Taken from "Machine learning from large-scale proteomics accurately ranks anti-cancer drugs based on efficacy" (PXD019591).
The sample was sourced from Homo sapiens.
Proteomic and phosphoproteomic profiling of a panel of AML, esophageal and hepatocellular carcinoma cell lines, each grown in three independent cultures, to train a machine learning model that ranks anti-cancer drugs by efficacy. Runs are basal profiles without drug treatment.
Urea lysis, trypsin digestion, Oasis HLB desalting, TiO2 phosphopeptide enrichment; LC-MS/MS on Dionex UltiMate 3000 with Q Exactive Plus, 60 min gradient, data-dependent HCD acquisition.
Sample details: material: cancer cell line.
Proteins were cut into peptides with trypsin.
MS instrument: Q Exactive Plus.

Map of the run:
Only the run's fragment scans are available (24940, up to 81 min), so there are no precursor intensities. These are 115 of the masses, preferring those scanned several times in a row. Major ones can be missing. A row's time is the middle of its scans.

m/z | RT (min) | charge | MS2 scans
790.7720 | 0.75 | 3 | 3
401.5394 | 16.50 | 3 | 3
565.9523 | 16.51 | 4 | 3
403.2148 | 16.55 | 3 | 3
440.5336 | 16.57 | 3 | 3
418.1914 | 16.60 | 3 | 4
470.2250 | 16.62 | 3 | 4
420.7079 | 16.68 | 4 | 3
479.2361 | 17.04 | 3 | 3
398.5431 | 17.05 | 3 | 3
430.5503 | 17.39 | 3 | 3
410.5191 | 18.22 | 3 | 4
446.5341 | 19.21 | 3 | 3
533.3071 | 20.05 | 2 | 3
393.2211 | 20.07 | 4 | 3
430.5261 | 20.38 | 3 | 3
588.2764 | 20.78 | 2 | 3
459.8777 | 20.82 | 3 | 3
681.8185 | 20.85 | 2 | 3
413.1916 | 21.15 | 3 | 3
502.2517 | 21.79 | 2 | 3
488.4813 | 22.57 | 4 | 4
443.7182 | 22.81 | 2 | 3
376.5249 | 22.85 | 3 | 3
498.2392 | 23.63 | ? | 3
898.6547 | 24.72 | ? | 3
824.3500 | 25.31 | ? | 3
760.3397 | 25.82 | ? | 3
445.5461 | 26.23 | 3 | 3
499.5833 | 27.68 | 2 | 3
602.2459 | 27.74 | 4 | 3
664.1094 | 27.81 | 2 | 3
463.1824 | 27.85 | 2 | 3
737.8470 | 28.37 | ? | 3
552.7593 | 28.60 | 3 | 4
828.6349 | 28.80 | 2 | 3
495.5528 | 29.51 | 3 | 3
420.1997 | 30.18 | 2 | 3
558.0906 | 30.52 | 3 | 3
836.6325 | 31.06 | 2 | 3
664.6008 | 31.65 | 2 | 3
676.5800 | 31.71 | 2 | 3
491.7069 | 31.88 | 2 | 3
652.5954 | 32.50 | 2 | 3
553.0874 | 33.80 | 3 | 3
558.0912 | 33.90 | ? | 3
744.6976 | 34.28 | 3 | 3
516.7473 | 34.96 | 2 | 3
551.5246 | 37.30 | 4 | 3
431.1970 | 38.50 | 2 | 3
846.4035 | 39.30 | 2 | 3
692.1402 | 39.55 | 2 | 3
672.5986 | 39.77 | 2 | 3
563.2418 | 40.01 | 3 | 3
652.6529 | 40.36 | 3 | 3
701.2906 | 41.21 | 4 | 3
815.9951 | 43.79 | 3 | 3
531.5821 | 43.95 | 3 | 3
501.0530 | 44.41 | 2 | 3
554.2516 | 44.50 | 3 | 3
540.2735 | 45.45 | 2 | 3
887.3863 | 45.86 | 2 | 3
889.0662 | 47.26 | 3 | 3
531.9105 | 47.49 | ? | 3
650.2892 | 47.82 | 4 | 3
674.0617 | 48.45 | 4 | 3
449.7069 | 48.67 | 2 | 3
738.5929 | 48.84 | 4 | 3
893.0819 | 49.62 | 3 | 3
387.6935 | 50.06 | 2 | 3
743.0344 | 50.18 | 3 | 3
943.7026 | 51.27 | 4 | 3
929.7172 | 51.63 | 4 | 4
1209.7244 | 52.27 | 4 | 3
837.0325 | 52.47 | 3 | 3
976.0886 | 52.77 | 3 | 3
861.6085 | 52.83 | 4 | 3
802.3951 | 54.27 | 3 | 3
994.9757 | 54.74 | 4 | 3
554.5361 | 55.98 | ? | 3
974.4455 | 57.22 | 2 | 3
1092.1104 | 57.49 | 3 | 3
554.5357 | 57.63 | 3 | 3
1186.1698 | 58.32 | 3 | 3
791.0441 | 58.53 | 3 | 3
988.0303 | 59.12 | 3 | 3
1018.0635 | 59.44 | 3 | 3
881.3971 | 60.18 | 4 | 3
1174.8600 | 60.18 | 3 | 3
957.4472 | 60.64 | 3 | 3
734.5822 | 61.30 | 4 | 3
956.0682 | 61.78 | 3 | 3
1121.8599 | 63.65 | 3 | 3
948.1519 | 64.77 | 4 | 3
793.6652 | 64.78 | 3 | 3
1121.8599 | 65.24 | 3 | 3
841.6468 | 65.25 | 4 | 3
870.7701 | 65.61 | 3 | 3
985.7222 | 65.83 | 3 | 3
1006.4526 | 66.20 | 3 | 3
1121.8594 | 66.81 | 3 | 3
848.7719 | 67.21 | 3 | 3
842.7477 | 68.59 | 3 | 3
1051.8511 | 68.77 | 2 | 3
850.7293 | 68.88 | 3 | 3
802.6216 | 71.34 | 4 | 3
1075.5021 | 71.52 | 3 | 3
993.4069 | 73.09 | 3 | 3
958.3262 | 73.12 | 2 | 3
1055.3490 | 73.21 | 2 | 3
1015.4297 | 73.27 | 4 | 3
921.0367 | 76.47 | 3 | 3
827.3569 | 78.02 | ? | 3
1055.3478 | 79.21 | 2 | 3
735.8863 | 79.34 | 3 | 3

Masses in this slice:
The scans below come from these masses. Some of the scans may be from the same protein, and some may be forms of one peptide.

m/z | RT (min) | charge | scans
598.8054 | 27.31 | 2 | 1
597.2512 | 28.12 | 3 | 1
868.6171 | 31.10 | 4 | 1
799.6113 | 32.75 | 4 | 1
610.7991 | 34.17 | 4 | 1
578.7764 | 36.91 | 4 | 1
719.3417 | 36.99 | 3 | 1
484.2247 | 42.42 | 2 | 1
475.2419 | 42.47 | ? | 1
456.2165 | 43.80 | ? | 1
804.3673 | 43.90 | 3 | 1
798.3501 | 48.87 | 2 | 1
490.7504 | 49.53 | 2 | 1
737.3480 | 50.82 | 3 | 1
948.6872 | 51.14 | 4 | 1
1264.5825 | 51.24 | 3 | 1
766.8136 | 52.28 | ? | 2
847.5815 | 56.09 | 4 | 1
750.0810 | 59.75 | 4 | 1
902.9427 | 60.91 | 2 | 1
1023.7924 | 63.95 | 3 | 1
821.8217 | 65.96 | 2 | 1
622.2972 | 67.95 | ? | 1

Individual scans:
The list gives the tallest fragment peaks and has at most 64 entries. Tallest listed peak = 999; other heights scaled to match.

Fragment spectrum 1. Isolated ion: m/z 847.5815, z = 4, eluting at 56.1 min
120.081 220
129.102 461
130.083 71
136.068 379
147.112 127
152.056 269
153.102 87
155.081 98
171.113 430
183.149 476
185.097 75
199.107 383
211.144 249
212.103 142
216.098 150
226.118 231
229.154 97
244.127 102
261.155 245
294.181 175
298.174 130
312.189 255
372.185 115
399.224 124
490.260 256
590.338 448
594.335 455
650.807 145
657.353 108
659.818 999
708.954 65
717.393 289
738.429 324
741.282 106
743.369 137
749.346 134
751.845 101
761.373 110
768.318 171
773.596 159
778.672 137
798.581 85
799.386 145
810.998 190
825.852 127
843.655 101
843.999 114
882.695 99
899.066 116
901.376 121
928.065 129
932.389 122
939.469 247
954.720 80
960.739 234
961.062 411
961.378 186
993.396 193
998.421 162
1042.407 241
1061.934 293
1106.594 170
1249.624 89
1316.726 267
Peptide candidates:
1. TPLSFTNPLHS(+79.97)DDS(+79.97)DS(+79.97)DERNSDGAVTQNK | 0.45
2. TPLSFTNPLHS(+79.97)DDS(+79.97)DSDERNS(+79.97)DGAVTQNK | 0.25
The doubt is over which residue is modified.
Protein: Tyrosine-protein phosphatase non-receptor type 12 (PTPN12, Q05209), if the peptide is right
Ions assigned for the leading candidate: {"imm F": 120.08, "y1-H2O": 129.10, "y1": 147.11, "a2": 171.11, "b2": 199.11, "y2-NH3": 244.13, "y2": 261.16, "b3-H2O": 294.18, "int. PLS": 298.17, "b3": 312.19, "y3-NH3": 372.19, "b4": 399.22, "y4": 490.26, "y12-H2O 2+": 650.81, "y12 2+": 659.82, "y7": 717.39, "b7-H2O": 743.37, "y14-H3PO4 2+": 751.85, "b7": 761.37}

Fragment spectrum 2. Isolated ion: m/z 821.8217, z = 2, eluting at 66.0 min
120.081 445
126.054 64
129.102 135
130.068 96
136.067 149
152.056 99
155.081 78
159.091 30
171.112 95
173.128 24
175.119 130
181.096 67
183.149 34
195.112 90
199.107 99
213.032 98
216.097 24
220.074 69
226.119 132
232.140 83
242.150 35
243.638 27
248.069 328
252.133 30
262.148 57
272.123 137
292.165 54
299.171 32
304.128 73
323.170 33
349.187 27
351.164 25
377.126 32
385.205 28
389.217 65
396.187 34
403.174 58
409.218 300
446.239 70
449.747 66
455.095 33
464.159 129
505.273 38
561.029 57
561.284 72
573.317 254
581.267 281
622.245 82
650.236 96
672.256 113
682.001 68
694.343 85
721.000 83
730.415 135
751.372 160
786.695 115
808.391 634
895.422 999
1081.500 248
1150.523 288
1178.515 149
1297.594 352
Peptide candidates:
1. SC(+57.02)FS(+79.97)WSGGLGDFSR | 0.99
Protein: Exonuclease 1 (EXO1, Q9UQ84)
Ions assigned: {"imm F": 120.08, "imm W": 159.09, "int. GL": 171.11, "y1": 175.12, "a2": 220.07, "b2": 248.07, "y2": 262.15, "b3-H2O": 377.13, "y8-NH3 2+": 396.19, "y3": 409.22, "b4-H3PO4": 464.16, "y5": 581.27, "b5-H3PO4": 650.24, "y6": 694.34, "y7": 751.37, "y8": 808.39, "y9": 895.42, "y10": 1081.50, "y11-H3PO4": 1150.52, "y12-H3PO4": 1297.59}

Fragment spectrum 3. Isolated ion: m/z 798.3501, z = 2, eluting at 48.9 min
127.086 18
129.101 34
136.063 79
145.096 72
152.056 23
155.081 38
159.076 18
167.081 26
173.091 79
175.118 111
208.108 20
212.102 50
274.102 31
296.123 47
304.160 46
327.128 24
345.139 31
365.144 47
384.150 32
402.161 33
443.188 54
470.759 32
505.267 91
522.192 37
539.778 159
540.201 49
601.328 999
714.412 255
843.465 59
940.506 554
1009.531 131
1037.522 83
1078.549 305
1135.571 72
Peptide candidates:
1. ATGDGSS(+79.97)PELPSLER | 0.99
Protein: Zinc finger protein 106 (ZNF106, Q9H2Y7)
Ions assigned: {"a2": 145.10, "b2-H2O": 155.08, "int. TG": 159.08, "b2": 173.09, "y1": 175.12, "b3-H2O": 212.10, "int. TGD": 274.10, "y2": 304.16, "b4-H2O": 327.13, "b4": 345.14, "b5-H2O": 384.15, "b5": 402.16, "y8 2+": 470.76, "y9-H3PO4 2+": 505.27, "y5": 601.33, "y6": 714.41, "y8": 940.51, "y9-H3PO4": 1009.53}

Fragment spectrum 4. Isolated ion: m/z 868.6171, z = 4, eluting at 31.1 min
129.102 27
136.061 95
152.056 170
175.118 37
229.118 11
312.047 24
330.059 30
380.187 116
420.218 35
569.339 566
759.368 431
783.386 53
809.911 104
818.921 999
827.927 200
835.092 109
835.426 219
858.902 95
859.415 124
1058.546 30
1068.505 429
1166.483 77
Peptide candidates: unknown

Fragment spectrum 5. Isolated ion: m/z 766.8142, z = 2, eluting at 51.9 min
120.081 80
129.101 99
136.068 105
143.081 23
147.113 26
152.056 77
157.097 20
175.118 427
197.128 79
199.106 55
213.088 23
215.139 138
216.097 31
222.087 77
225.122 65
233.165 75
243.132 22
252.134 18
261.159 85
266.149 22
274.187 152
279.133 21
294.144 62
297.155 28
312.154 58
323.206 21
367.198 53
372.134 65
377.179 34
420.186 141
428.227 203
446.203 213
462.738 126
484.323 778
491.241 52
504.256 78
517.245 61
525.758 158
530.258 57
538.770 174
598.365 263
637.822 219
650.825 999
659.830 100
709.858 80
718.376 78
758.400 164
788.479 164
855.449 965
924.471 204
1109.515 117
Peptide candidates:
1. ELS(+79.97)TS(+79.97)PC(+57.02)NPIVR | 0.90
2. ELST(+79.97)S(+79.97)PC(+57.02)NPIVR | 0.05
The doubt is over which residue is modified.
Protein: Zinc finger protein 106 (ZNF106, Q9H2Y7)
Ions assigned for the leading candidate: {"y1": 175.12, "a2": 215.14, "b2-H2O": 225.12, "b2": 243.13, "y2": 274.19, "b3-H3PO4": 312.15, "int. PC(+57.02)N": 372.13, "y7 2+": 428.23, "y8-H3PO4 2+": 462.74, "y4": 484.32, "y5": 598.37, "y6": 758.40, "y7": 855.45, "y8-H3PO4": 924.47}

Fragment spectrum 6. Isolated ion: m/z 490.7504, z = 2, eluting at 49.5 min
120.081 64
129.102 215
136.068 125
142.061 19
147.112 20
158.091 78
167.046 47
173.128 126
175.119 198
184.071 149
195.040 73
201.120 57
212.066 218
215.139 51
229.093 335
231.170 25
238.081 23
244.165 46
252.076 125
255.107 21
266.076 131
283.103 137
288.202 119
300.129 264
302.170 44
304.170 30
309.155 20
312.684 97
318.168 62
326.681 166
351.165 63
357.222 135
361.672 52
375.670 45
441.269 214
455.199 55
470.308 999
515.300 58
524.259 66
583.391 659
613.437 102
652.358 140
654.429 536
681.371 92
Peptide candidates:
1. NNAIIS(+79.97)LR | 0.99
Protein: Zinc transporter ZIP10 (SLC39A10, Q9ULF5)
Ions assigned: {"y1-NH3": 158.09, "y1": 175.12, "b2-NH3": 212.07, "b2": 229.09, "b3-NH3": 283.10, "y2": 288.20, "b3": 300.13, "y3-H3PO4": 357.22, "y3": 455.20, "y4-H3PO4": 470.31, "y5-H3PO4": 583.39, "y6-H3PO4": 654.43, "y5": 681.37}

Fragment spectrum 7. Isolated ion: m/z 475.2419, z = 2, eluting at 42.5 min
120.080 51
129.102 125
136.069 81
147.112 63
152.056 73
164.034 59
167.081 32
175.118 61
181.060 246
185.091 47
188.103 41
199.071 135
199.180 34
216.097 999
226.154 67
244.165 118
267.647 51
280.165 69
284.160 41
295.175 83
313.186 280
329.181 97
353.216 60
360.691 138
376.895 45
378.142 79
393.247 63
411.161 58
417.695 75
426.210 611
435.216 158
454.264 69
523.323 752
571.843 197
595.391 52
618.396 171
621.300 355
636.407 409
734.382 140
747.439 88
Peptide candidates:
1. QSILPS(+79.97)PK | 0.70
2. SQILPS(+79.97)PK | 0.25
The order of two neighbouring residues is in doubt.
Protein: Membrane-spanning 4-domains subfamily A member 14 (MS4A14, Q96JA4), if the peptide is right
Ions assigned for the leading candidate: {"y1-H2O": 129.10, "y1": 147.11, "a2": 188.10, "b2-NH3": 199.07, "b2": 216.10, "y2-H2O": 226.15, "y2": 244.17, "y3-H3PO4": 313.19, "b3": 329.18, "int. LPS(+79.97)": 378.14, "y3": 411.16, "y5-H3PO4": 523.32, "y5": 621.30, "y6-H3PO4": 636.41, "y6": 734.38}

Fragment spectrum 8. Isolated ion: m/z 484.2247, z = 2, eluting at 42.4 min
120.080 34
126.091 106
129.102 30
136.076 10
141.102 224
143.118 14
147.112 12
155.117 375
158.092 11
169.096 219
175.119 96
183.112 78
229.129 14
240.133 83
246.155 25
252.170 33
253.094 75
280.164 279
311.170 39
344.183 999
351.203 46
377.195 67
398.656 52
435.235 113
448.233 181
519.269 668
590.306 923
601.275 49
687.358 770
Peptide candidates:
1. S(+79.97)LPAAAMAR | 0.99
Protein: Isoform 5 of Splicing factor 1 (SF1, Q15637-5) (or a close relative)
Ions assigned: {"int. PA-CO": 141.10, "y1-NH3": 158.09, "int. PA": 169.10, "y1": 175.12, "b2-H3PO4": 183.11, "y2-NH3": 229.13, "int. PAA": 240.13, "y2": 246.16, "a2": 253.09, "b3-H3PO4": 280.16, "int. PAAA": 311.17, "y7 2+": 344.18, "b4-H3PO4": 351.20, "y3": 377.20, "precursor-H3PO4 2+": 435.24, "y4": 448.23, "y5": 519.27, "y6": 590.31, "y7": 687.36}

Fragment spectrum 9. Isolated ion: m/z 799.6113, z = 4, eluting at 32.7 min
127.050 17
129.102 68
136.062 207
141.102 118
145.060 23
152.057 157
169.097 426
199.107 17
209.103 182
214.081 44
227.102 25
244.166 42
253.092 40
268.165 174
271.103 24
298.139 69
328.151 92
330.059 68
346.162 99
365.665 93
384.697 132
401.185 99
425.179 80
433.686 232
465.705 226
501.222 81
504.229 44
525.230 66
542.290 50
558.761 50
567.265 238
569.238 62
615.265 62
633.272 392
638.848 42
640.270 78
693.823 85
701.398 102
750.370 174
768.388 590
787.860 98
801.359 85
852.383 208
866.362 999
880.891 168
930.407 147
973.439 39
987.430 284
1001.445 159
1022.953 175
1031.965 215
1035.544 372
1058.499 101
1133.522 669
Peptide candidates: no confident match

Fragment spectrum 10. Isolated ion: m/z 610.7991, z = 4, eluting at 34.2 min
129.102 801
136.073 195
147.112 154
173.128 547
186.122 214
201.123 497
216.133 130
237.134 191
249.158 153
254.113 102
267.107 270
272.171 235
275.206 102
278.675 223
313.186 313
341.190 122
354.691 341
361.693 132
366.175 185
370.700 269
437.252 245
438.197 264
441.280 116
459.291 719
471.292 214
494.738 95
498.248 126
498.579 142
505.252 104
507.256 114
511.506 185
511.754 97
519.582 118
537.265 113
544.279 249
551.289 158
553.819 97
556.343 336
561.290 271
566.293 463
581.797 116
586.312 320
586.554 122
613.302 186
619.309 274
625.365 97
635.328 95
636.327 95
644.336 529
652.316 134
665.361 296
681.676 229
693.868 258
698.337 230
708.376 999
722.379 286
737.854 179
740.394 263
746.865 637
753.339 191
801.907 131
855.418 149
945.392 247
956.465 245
Peptide candidates:
1. SLVHEVGKPPQDVTDDS(+79.97)PPSKK | 0.99
Protein: Msx2-interacting protein (SPEN, Q96T58)
Ions assigned: {"y1-H2O": 129.10, "y1": 147.11, "a2": 173.13, "y5 3+": 186.12, "b2": 201.12, "int. SK": 216.13, "int. VH": 237.13, "int. HE": 267.11, "y2": 275.21, "y5 2+": 278.68, "y6-H3PO4 2+": 313.19, "b7 2+": 361.69, "int. VHE": 366.18, "y7-H3PO4 2+": 370.70, "b4": 437.25, "int. PPQD": 438.20, "y4-H2O": 441.28, "y4": 459.29, "int. PPQDV": 537.27, "y5": 556.34, "b5": 566.29, "y6-H3PO4": 625.37, "b12-H2O 2+": 635.33, "b12 2+": 644.34, "b6": 665.36, "b13 2+": 693.87, "y13-H3PO4 2+": 698.34, "b7": 722.38, "y7-H3PO4": 740.39, "y14-H3PO4 2+": 746.87, "b15 2+": 801.91, "y8-H3PO4": 855.42, "y9-H3PO4": 956.47}

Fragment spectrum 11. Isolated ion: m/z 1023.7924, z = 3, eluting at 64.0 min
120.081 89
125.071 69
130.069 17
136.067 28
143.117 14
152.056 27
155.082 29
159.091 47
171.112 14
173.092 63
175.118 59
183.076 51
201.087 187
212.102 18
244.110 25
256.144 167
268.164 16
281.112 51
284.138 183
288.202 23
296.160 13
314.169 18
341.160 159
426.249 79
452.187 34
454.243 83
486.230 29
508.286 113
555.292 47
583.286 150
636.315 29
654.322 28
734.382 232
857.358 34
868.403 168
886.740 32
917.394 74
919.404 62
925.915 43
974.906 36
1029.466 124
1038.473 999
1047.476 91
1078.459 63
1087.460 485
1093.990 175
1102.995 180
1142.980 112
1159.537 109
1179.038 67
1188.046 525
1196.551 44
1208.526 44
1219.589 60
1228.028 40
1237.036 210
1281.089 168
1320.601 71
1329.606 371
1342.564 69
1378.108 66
Peptide candidates:
1. EALPWGLEPQDVQSSDEMRS(+79.97)PEGYLR | 0.85
2. EALPWGLEPQDVQS(+79.97)SDEMRSPEGYLR | 0.05
3. EALPWGLEPQDVQSS(+79.97)DEMRSPEGYLR | 0.05
The doubt is over which residue is modified.
Protein: Zinc finger protein 768 (ZNF768, Q9H5H4)
Ions assigned for the leading candidate: {"int. GL-CO": 143.12, "imm W": 159.09, "int. GL": 171.11, "a2": 173.09, "y1": 175.12, "b2-H2O": 183.08, "b2": 201.09, "int. PW-CO": 256.14, "int. PW": 284.14, "y2": 288.20, "b3-H2O": 296.16, "b3": 314.17, "int. PWG": 341.16, "int. LPWG": 454.24, "int. WGLE": 486.23, "y4": 508.29, "int. PWGLE": 583.29, "b6-H2O": 636.32, "b6": 654.32, "y6": 734.38, "y15-H3PO4 2+": 868.40, "y15 2+": 917.39, "y23 3+": 919.40, "y16-H3PO4 2+": 925.92, "y16 2+": 974.91, "y18-H3PO4 2+": 1038.47, "y18-H2O 2+": 1078.46, "y18 2+": 1087.46, "y19-H3PO4 2+": 1103.00, "y19-H2O 2+": 1142.98, "y20-H3PO4 2+": 1159.54, "y21-H3PO4 2+": 1188.05, "y20 2+": 1208.53, "y10-H3PO4": 1219.59, "y21-H2O 2+": 1228.03, "y21 2+": 1237.04, "y22-H3PO4 2+": 1281.09, "y23-H3PO4 2+": 1329.61}

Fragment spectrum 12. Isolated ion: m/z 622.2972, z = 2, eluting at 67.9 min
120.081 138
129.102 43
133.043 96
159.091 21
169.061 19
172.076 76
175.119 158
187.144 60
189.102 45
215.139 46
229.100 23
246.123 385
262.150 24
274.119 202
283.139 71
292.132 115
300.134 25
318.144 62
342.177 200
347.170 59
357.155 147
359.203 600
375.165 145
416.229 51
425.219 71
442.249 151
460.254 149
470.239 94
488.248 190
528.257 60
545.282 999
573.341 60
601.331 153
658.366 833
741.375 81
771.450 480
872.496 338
Peptide candidates:
1. GS(+79.97)FTLLWPSR | 0.98
Protein: Unconventional myosin-Ig (MYO1G, B0I1T2)
Ions assigned: {"imm F": 120.08, "imm W": 159.09, "y1": 175.12, "int. TL-CO": 187.14, "int. TL": 215.14, "y2": 262.15, "b3-H3PO4": 274.12, "y3-NH3": 342.18, "y3": 359.20, "b4-H3PO4": 375.17, "b5-H3PO4": 488.25, "y4-NH3": 528.26, "y4": 545.28, "b6-H3PO4": 601.33, "y5": 658.37, "y6": 771.45, "y7": 872.50}

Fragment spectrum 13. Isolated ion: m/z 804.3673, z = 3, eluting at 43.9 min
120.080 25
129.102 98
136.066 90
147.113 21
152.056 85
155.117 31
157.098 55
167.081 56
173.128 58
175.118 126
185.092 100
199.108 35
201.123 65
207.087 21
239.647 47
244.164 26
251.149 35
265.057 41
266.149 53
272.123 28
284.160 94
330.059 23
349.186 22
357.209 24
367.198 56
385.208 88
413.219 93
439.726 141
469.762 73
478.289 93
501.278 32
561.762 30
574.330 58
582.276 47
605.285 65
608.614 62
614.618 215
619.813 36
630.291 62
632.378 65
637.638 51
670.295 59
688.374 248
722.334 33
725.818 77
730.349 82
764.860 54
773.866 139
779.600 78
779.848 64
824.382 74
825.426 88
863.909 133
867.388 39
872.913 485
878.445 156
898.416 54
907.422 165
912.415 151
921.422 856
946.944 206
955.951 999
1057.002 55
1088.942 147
Peptide candidates:
1. LSTTPS(+79.97)PTSSLHEDGVEDFRR | 0.98
Protein: TOX high mobility group box family member 4 (TOX4, O94842)
Ions assigned: {"imm F": 120.08, "int. GV-CO": 129.10, "int. GV": 157.10, "a2": 173.13, "y1": 175.12, "int. TP": 199.11, "b2": 201.12, "y3 2+": 239.65, "int. LH": 251.15, "int. PS(+79.97)": 265.06, "int. DGV": 272.12, "b3-H2O": 284.16, "b4-H2O": 385.21, "y7 2+": 439.73, "y3": 478.29, "y9 2+": 561.76, "y10 2+": 630.29, "y12 2+": 730.35, "y13-H2O 2+": 764.86, "y13 2+": 773.87, "y14 2+": 824.38, "y15-H2O 2+": 863.91, "y15 2+": 872.91, "y7": 878.45, "y16-H3PO4 2+": 907.42, "y17-H3PO4 2+": 955.95, "y19-H3PO4 2+": 1057.00}

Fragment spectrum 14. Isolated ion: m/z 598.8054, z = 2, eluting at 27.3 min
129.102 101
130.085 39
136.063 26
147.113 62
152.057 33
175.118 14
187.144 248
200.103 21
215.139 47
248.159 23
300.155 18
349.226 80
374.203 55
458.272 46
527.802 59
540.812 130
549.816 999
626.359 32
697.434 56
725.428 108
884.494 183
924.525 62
Peptide candidates:
1. TISRPAVGS(+79.97)TK | 0.95
Protein: Proto-oncogene vav (VAV1, P15498)
Ions assigned: {"y1-H2O": 129.10, "y1-NH3": 130.09, "y1": 147.11, "a2": 187.14, "b2": 215.14, "y2": 248.16, "y4-H3PO4": 374.20, "b4": 458.27, "precursor-H3PO4 2+": 549.82, "b6": 626.36, "a7": 697.43, "b7": 725.43, "y9-H3PO4": 884.49}

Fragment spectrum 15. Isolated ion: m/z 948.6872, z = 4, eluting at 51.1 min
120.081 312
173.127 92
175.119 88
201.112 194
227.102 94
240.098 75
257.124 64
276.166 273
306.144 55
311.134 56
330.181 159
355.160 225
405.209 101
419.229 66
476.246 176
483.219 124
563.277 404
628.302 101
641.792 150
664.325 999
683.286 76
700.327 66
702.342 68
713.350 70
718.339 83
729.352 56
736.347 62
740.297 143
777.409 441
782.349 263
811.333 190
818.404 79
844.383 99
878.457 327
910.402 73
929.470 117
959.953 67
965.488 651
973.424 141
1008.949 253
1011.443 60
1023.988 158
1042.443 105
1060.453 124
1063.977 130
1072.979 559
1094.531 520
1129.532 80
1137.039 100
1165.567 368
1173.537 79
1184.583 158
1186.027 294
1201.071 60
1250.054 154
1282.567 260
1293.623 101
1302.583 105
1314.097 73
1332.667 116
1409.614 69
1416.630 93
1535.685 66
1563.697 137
Peptide candidates:
1. LSFASETPLEKEPHS(+79.97)PADQPEQQAESTLTSAETR | 0.95
Protein: Zinc finger protein 106 (ZNF106, Q9H2Y7)
Ions assigned: {"imm F": 120.08, "a2": 173.13, "y1": 175.12, "int. EP": 227.10, "int. QQ": 257.12, "y2": 276.17, "int. SFA": 306.14, "b3-H2O": 330.18, "int. QPE": 355.16, "y3": 405.21, "b4": 419.23, "y4": 476.25, "int. QPEQ": 483.22, "y5": 563.28, "y6": 664.33, "y13-H2O 2+": 702.34, "b7-H2O": 718.34, "b7": 736.35, "y7": 777.41, "b15-H3PO4 2+": 818.40, "y8": 878.46, "b18-H3PO4 2+": 959.95, "y9": 965.49, "b18 2+": 1008.95, "b19-H3PO4 2+": 1023.99, "b19-H2O 2+": 1063.98, "b19 2+": 1072.98, "y10": 1094.53, "b21-H3PO4 2+": 1137.04, "y11": 1165.57, "b21 2+": 1186.03, "b22-H3PO4 2+": 1201.07, "b22 2+": 1250.05, "y12": 1293.62, "b12": 1332.67}

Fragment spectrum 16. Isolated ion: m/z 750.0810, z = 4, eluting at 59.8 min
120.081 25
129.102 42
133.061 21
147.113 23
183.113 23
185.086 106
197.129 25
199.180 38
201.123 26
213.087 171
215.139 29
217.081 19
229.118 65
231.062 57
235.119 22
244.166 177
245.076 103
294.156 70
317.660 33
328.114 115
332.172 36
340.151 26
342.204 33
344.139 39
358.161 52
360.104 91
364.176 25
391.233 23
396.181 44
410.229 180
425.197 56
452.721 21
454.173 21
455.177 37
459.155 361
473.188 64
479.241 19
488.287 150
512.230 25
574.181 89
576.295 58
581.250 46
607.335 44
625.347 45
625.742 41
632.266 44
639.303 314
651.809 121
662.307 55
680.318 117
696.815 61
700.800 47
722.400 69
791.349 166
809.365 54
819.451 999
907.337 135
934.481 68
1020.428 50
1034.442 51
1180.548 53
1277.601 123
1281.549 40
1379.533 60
Peptide candidates:
1. VGHMSS(+79.97)VELDDELLDPDMDPPHPFPK | 0.90
2. VGHMS(+79.97)SVELDDELLDPDMDPPHPFPK | 0.10
The doubt is over which residue is modified.
Protein: H(+)/Cl(-) exchange transporter 7 (CLCN7, P51798)
Ions assigned for the leading candidate: {"imm F": 120.08, "a2": 129.10, "y1": 147.11, "int. VE-CO": 201.12, "int. DP": 213.09, "int. DE-CO": 217.08, "int. VE": 229.12, "int. DD": 231.06, "int. PH": 235.12, "y2": 244.17, "int. DE": 245.08, "b3": 294.16, "int. DPD": 328.11, "int. PPH": 332.17, "int. ELD-H2O": 340.15, "int. VEL": 342.20, "int. ELD": 358.16, "int. DDE": 360.10, "y3": 391.23, "y7 2+": 410.23, "b4": 425.20, "b8 2+": 454.17, "int. DPDM": 459.16, "int. ELDD": 473.19, "int. PHPF": 479.24, "y4": 488.29, "b5": 512.23, "int. PPHPF": 576.30, "b6-H3PO4": 581.25, "y5": 625.35, "b11 2+": 625.74, "y11 2+": 639.30, "b7-H3PO4": 680.32, "y12 2+": 696.82, "y6": 722.40, "b8-H3PO4": 809.37, "y7": 819.45, "b8": 907.34, "y8": 934.48, "b9": 1020.43, "y10": 1180.55, "y11": 1277.60, "b12-H3PO4": 1281.55}

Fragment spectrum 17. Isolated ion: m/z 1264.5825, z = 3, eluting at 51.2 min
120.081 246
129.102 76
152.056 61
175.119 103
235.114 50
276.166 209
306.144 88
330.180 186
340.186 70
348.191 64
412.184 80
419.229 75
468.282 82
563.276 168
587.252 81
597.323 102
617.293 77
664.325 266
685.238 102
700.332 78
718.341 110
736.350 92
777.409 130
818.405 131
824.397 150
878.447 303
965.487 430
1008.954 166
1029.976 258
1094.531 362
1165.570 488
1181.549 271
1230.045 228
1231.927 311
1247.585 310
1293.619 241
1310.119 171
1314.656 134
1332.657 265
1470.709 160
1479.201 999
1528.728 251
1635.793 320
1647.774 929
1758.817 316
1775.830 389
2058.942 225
Same neutral mass as scan 15, in a different charge state and at about the same time. The peaks in common include that scan's y5, y6, y7, y8, y9, y10, y11 and y12.
Peptide candidates:
1. LSFASETPLEKEPHS(+79.97)PADQPEQQAESTLTSAETR | 0.99
Protein: Zinc finger protein 106 (ZNF106, Q9H2Y7)
Ions assigned: {"imm F": 120.08, "y1": 175.12, "y2": 276.17, "int. SFA": 306.14, "b3-H2O": 330.18, "int. PLE": 340.19, "b3": 348.19, "int. PADQ": 412.18, "b4": 419.23, "int. PLEK": 468.28, "y5": 563.28, "int. PLEKE": 597.32, "b6-H2O": 617.29, "y6": 664.33, "int. PHS(+79.97)PAD": 685.24, "b7-H2O": 718.34, "b7": 736.35, "y7": 777.41, "b15-H3PO4 2+": 818.41, "y15 2+": 824.40, "y8": 878.45, "y9": 965.49, "b18 2+": 1008.95, "y19 2+": 1029.98, "y10": 1094.53, "y11": 1165.57, "y22-H3PO4 2+": 1181.55, "precursor-H3PO4 3+": 1231.93, "y12": 1293.62, "y24-H3PO4 2+": 1310.12, "b12-H2O": 1314.66, "b12": 1332.66, "b15-H3PO4": 1635.79, "y15": 1647.77, "y16": 1775.83, "y19": 2058.94}

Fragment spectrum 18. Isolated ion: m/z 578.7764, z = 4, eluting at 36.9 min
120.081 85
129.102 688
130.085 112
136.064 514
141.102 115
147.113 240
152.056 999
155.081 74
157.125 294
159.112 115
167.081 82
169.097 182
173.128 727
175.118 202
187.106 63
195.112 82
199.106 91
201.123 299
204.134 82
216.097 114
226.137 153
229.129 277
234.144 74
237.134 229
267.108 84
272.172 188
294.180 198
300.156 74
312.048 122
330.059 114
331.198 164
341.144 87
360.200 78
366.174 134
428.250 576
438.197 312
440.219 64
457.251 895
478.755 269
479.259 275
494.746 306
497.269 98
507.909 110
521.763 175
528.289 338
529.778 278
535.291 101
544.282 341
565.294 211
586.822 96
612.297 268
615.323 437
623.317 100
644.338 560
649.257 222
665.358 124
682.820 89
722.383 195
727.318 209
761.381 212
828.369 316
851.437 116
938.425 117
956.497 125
Against scan 10, the neutral mass is about 128.09 Da lighter. Shared peaks include scan 10's b2, b6, b7, b12 2+ and y1. Shifted by that mass: that scan's y4 to 331.20 (y3 here), y5 to 428.25 (y4 here).
Peptide candidates:
1. SLVHEVGKPPQDVTDDS(+79.97)PPSK | 0.99
Protein: Msx2-interacting protein (SPEN, Q96T58)
Ions assigned: {"y1-H2O": 129.10, "y1-NH3": 130.09, "y1": 147.11, "a2": 173.13, "b2": 201.12, "y2": 234.14, "y3": 331.20, "int. PQD": 341.14, "int. VHE": 366.17, "y4": 428.25, "int. PPQD": 438.20, "int. LVHE": 479.26, "y5-H3PO4": 497.27, "b11 2+": 586.82, "y6-H3PO4": 612.30, "b12 2+": 644.34, "b6": 665.36, "y13-H3PO4 2+": 682.82, "b7": 722.38, "y7-H3PO4": 727.32, "y8-H3PO4": 828.37, "y17 2+": 938.43}

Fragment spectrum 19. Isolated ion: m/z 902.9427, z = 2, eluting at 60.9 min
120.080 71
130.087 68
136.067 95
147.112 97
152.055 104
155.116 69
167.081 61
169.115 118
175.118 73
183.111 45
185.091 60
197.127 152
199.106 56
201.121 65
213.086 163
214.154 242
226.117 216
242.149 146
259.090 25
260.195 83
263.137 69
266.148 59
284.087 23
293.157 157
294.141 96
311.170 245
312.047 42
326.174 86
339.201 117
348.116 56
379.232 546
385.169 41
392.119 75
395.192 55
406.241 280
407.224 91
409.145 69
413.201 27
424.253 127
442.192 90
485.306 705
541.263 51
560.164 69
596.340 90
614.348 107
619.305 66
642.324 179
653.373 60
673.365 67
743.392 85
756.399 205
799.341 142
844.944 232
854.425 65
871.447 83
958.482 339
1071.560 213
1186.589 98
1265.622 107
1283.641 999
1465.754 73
Peptide candidates:
1. QIS(+79.97)LPDLSQEEPQLK | 0.99
Protein: Mitochondrial fission regulator 1 (MTFR1, Q15390)
Ions assigned: {"y1-NH3": 130.09, "y1": 147.11, "int. LS-H2O": 183.11, "int. PD-CO": 185.09, "int. LS": 201.12, "int. PD": 213.09, "a2": 214.15, "int. PQ": 226.12, "b2": 242.15, "int. EE": 259.09, "y2": 260.20, "b3-H3PO4": 311.17, "int. PQL": 339.20, "b3-NH3": 392.12, "b3": 409.15, "int. PDLS": 413.20, "b4-H3PO4": 424.25, "y4": 485.31, "y5-H2O": 596.34, "y5": 614.35, "y11 2+": 642.32, "y6": 743.39, "y7-NH3": 854.43, "y7": 871.45, "y8": 958.48, "y9": 1071.56, "y10": 1186.59, "y11-H2O": 1265.62, "y11": 1283.64, "y13-H3PO4": 1465.75}

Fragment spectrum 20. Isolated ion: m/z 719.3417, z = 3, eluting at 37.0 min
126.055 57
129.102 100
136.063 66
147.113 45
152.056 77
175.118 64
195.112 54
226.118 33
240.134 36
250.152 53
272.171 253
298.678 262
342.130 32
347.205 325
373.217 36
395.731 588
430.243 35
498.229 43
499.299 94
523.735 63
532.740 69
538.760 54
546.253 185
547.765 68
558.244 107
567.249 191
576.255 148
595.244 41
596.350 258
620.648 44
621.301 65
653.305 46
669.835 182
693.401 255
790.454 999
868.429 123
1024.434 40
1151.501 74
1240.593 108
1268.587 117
Peptide candidates:
1. SS(+79.97)PSNRPSGETSVPPPPAVGR | 0.35
2. S(+79.97)SPSNRPSGETSVPPPPAVGR | 0.20
3. SSPSNRPSGET(+79.97)SVPPPPAVGR | 0.10
4. SSPS(+79.97)NRPSGETSVPPPPAVGR | 0.10
The doubt is over which residue is modified.
Protein: Ataxin-2-like protein (ATXN2L, Q8WWM7), if the peptide is right
Ions assigned for the leading candidate: {"y1": 175.12, "int. PP": 195.11, "y5 2+": 250.15, "y6 2+": 298.68, "y7 2+": 347.21, "y8 2+": 395.73, "y5": 499.30, "y6": 596.35, "y7": 693.40, "y8": 790.45, "b13-H3PO4": 1268.59}

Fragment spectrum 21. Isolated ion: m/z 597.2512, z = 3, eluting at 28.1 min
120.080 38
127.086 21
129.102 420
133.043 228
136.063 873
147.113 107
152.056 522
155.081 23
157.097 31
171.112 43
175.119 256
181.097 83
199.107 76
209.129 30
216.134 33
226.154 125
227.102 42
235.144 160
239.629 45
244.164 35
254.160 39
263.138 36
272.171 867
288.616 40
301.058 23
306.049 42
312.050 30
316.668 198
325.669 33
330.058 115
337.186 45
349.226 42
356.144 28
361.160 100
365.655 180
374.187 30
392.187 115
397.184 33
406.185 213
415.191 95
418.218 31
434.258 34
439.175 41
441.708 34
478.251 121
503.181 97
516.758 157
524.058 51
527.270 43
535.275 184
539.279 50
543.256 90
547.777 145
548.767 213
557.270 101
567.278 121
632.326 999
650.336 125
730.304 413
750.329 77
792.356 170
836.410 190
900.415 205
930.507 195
Peptide candidates:
1. KPEEM(+15.99)PTAC(+57.02)PGHS(+79.97)PR | 0.99
Protein: SWI/SNF-related matrix-associated actin-dependent regulator of chromatin subfamily A-like protein 1 (SMARCAL1, Q9NZC9)
Ions assigned: {"int. PG-CO": 127.09, "imm C(cam)": 133.04, "int. PG": 155.08, "int. PT-CO": 171.11, "y1": 175.12, "int. PT-H2O": 181.10, "int. PT": 199.11, "b2-NH3": 209.13, "b2": 226.15, "int. PE": 227.10, "y4-H3PO4 2+": 239.63, "y2-H2O": 254.16, "y2": 272.17, "y4 2+": 288.62, "y6-H3PO4 2+": 316.67, "b3-H2O": 337.19, "int. PEE": 356.14, "y6 2+": 365.66, "b7-H2O 2+": 406.19, "b7 2+": 415.19, "y3": 439.18, "b8-H2O 2+": 441.71, "y4-H3PO4": 478.25, "int. PEEM(+15.99)": 503.18, "y5-H3PO4": 535.28, "b5-CH4SO": 567.28, "y6-H3PO4": 632.33, "y6": 730.30, "y7-H3PO4": 792.36, "b8-CH4SO": 836.41, "b8": 900.42}

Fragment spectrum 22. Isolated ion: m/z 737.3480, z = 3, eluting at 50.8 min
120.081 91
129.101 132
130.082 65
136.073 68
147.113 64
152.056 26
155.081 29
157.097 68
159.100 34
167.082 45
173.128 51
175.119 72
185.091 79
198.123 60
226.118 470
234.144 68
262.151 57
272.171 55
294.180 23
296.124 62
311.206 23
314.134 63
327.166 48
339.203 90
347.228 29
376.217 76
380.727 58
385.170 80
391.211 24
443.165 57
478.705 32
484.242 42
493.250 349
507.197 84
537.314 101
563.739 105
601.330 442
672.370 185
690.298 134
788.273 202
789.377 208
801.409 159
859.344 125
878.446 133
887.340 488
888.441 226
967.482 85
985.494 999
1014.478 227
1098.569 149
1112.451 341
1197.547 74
Peptide candidates:
1. YRS(+79.97)WDVPQIPSEAPQTQK | 0.99
Protein: Isoform 7 of Diacylglycerol kinase zeta (DGKZ, Q13574-7)
Ions assigned: {"y1-H2O": 129.10, "y1": 147.11, "int. PS-CO": 157.10, "int. PS-H2O": 167.08, "int. PS": 185.09, "int. PQ-CO": 198.12, "int. PQ": 226.12, "int. PSE-H2O": 296.12, "int. PSE": 314.13, "int. PQT": 327.17, "int. PQI": 339.20, "y3": 376.22, "int. PSEA": 385.17, "y9-H2O 2+": 484.24, "y9 2+": 493.25, "y5": 601.33, "y6": 672.37, "b5-H3PO4": 690.30, "b5": 788.27, "y7": 801.41, "a6": 859.34, "b6": 887.34, "y8": 888.44, "y9-H2O": 967.48, "y9": 985.49, "b8-H3PO4": 1014.48, "y10": 1098.57, "b8": 1112.45}

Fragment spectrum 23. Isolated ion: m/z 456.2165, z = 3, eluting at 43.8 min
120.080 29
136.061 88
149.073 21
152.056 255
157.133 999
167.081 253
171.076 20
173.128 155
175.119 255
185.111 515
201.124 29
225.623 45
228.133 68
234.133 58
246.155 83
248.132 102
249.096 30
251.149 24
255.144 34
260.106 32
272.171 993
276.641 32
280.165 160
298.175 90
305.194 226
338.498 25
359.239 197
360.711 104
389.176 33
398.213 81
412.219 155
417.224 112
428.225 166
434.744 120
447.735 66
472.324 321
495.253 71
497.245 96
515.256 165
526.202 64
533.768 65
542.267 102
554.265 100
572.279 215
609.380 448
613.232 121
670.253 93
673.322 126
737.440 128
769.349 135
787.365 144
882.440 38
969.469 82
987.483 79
Peptide candidates:
1. ALPSLNTGSSS(+79.97)PR | 0.90
2. ALPSLNTGSS(+79.97)SPR | 0.10
The doubt is over which residue is modified.
Protein: TRAF-type zinc finger domain-containing protein 1 (TRAFD1, O14545)
Ions assigned for the leading candidate: {"a2": 157.13, "int. SL-CO": 173.13, "y1": 175.12, "int. SL": 201.12, "int. LN": 228.13, "y2-NH3": 255.14, "y2": 272.17, "int. LPS-H2O": 280.17, "int. LPS": 298.18, "int. PSLN": 412.22, "y4-H3PO4": 428.23, "y5-H3PO4": 515.26, "y4": 526.20, "y6-H3PO4": 572.28, "y5": 613.23, "y6": 670.25, "y7-H3PO4": 673.32, "y8-H3PO4": 787.37, "y10-H3PO4": 987.48}

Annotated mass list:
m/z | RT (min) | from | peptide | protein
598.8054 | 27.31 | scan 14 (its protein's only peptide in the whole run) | TISRPAVGS(+79.97)TK | VAV1 (rests on one peptide)
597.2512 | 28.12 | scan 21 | KPEEM(+15.99)PTAC(+57.02)PGHS(+79.97)PR | SMARCAL1
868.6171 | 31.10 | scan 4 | unassigned | -
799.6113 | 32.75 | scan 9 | unassigned | -
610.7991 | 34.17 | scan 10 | SLVHEVGKPPQDVTDDS(+79.97)PPSKK | SPEN
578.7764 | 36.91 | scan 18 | SLVHEVGKPPQDVTDDS(+79.97)PPSK | SPEN
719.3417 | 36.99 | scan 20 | SS(+79.97)PSNRPSGETSVPPPPAVGR (only a guess) | ATXN2L, if the peptide is right
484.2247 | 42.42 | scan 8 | S(+79.97)LPAAAMAR | SF1 (or a close relative)
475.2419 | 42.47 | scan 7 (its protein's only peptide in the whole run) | QSILPS(+79.97)PK (uncertain) | MS4A14, if the peptide is right (rests on one peptide)
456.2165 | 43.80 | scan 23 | ALPSLNTGSSS(+79.97)PR (site uncertain) | TRAFD1
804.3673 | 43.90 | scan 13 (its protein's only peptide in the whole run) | LSTTPS(+79.97)PTSSLHEDGVEDFRR | TOX4 (rests on one peptide)
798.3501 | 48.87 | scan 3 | ATGDGSS(+79.97)PELPSLER | ZNF106
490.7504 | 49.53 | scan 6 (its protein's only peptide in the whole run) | NNAIIS(+79.97)LR | SLC39A10 (rests on one peptide)
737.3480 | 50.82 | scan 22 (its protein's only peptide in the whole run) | YRS(+79.97)WDVPQIPSEAPQTQK | DGKZ (rests on one peptide)
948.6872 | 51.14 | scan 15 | LSFASETPLEKEPHS(+79.97)PADQPEQQAESTLTSAETR | ZNF106
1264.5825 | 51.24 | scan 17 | LSFASETPLEKEPHS(+79.97)PADQPEQQAESTLTSAETR | ZNF106
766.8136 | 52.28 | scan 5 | ELS(+79.97)TS(+79.97)PC(+57.02)NPIVR (site uncertain) | ZNF106
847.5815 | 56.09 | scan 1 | TPLSFTNPLHS(+79.97)DDS(+79.97)DS(+79.97)DERNSDGAVTQNK (only a guess) | PTPN12, if the peptide is right
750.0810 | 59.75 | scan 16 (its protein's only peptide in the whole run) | VGHMSS(+79.97)VELDDELLDPDMDPPHPFPK (site uncertain) | CLCN7 (rests on one peptide)
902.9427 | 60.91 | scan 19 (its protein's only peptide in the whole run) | QIS(+79.97)LPDLSQEEPQLK | MTFR1 (rests on one peptide)
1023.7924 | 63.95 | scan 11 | EALPWGLEPQDVQSSDEMRS(+79.97)PEGYLR (site uncertain) | ZNF768
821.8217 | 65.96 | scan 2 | SC(+57.02)FS(+79.97)WSGGLGDFSR | EXO1
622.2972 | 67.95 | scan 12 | GS(+79.97)FTLLWPSR | MYO1G

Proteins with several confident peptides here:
- Scans 3, 5, 15 and 17: 3 peptides of Zinc finger protein 106 (ZNF106, Q9H2Y7). These scans cover residues 637-648, 1020-1034 and 1314-1347 of its 1883 residues.
- Scans 10 and 18: 2 peptides of Msx2-interacting protein (SPEN, Q96T58). These scans cover residues 1206-1227 of its 3664 residues.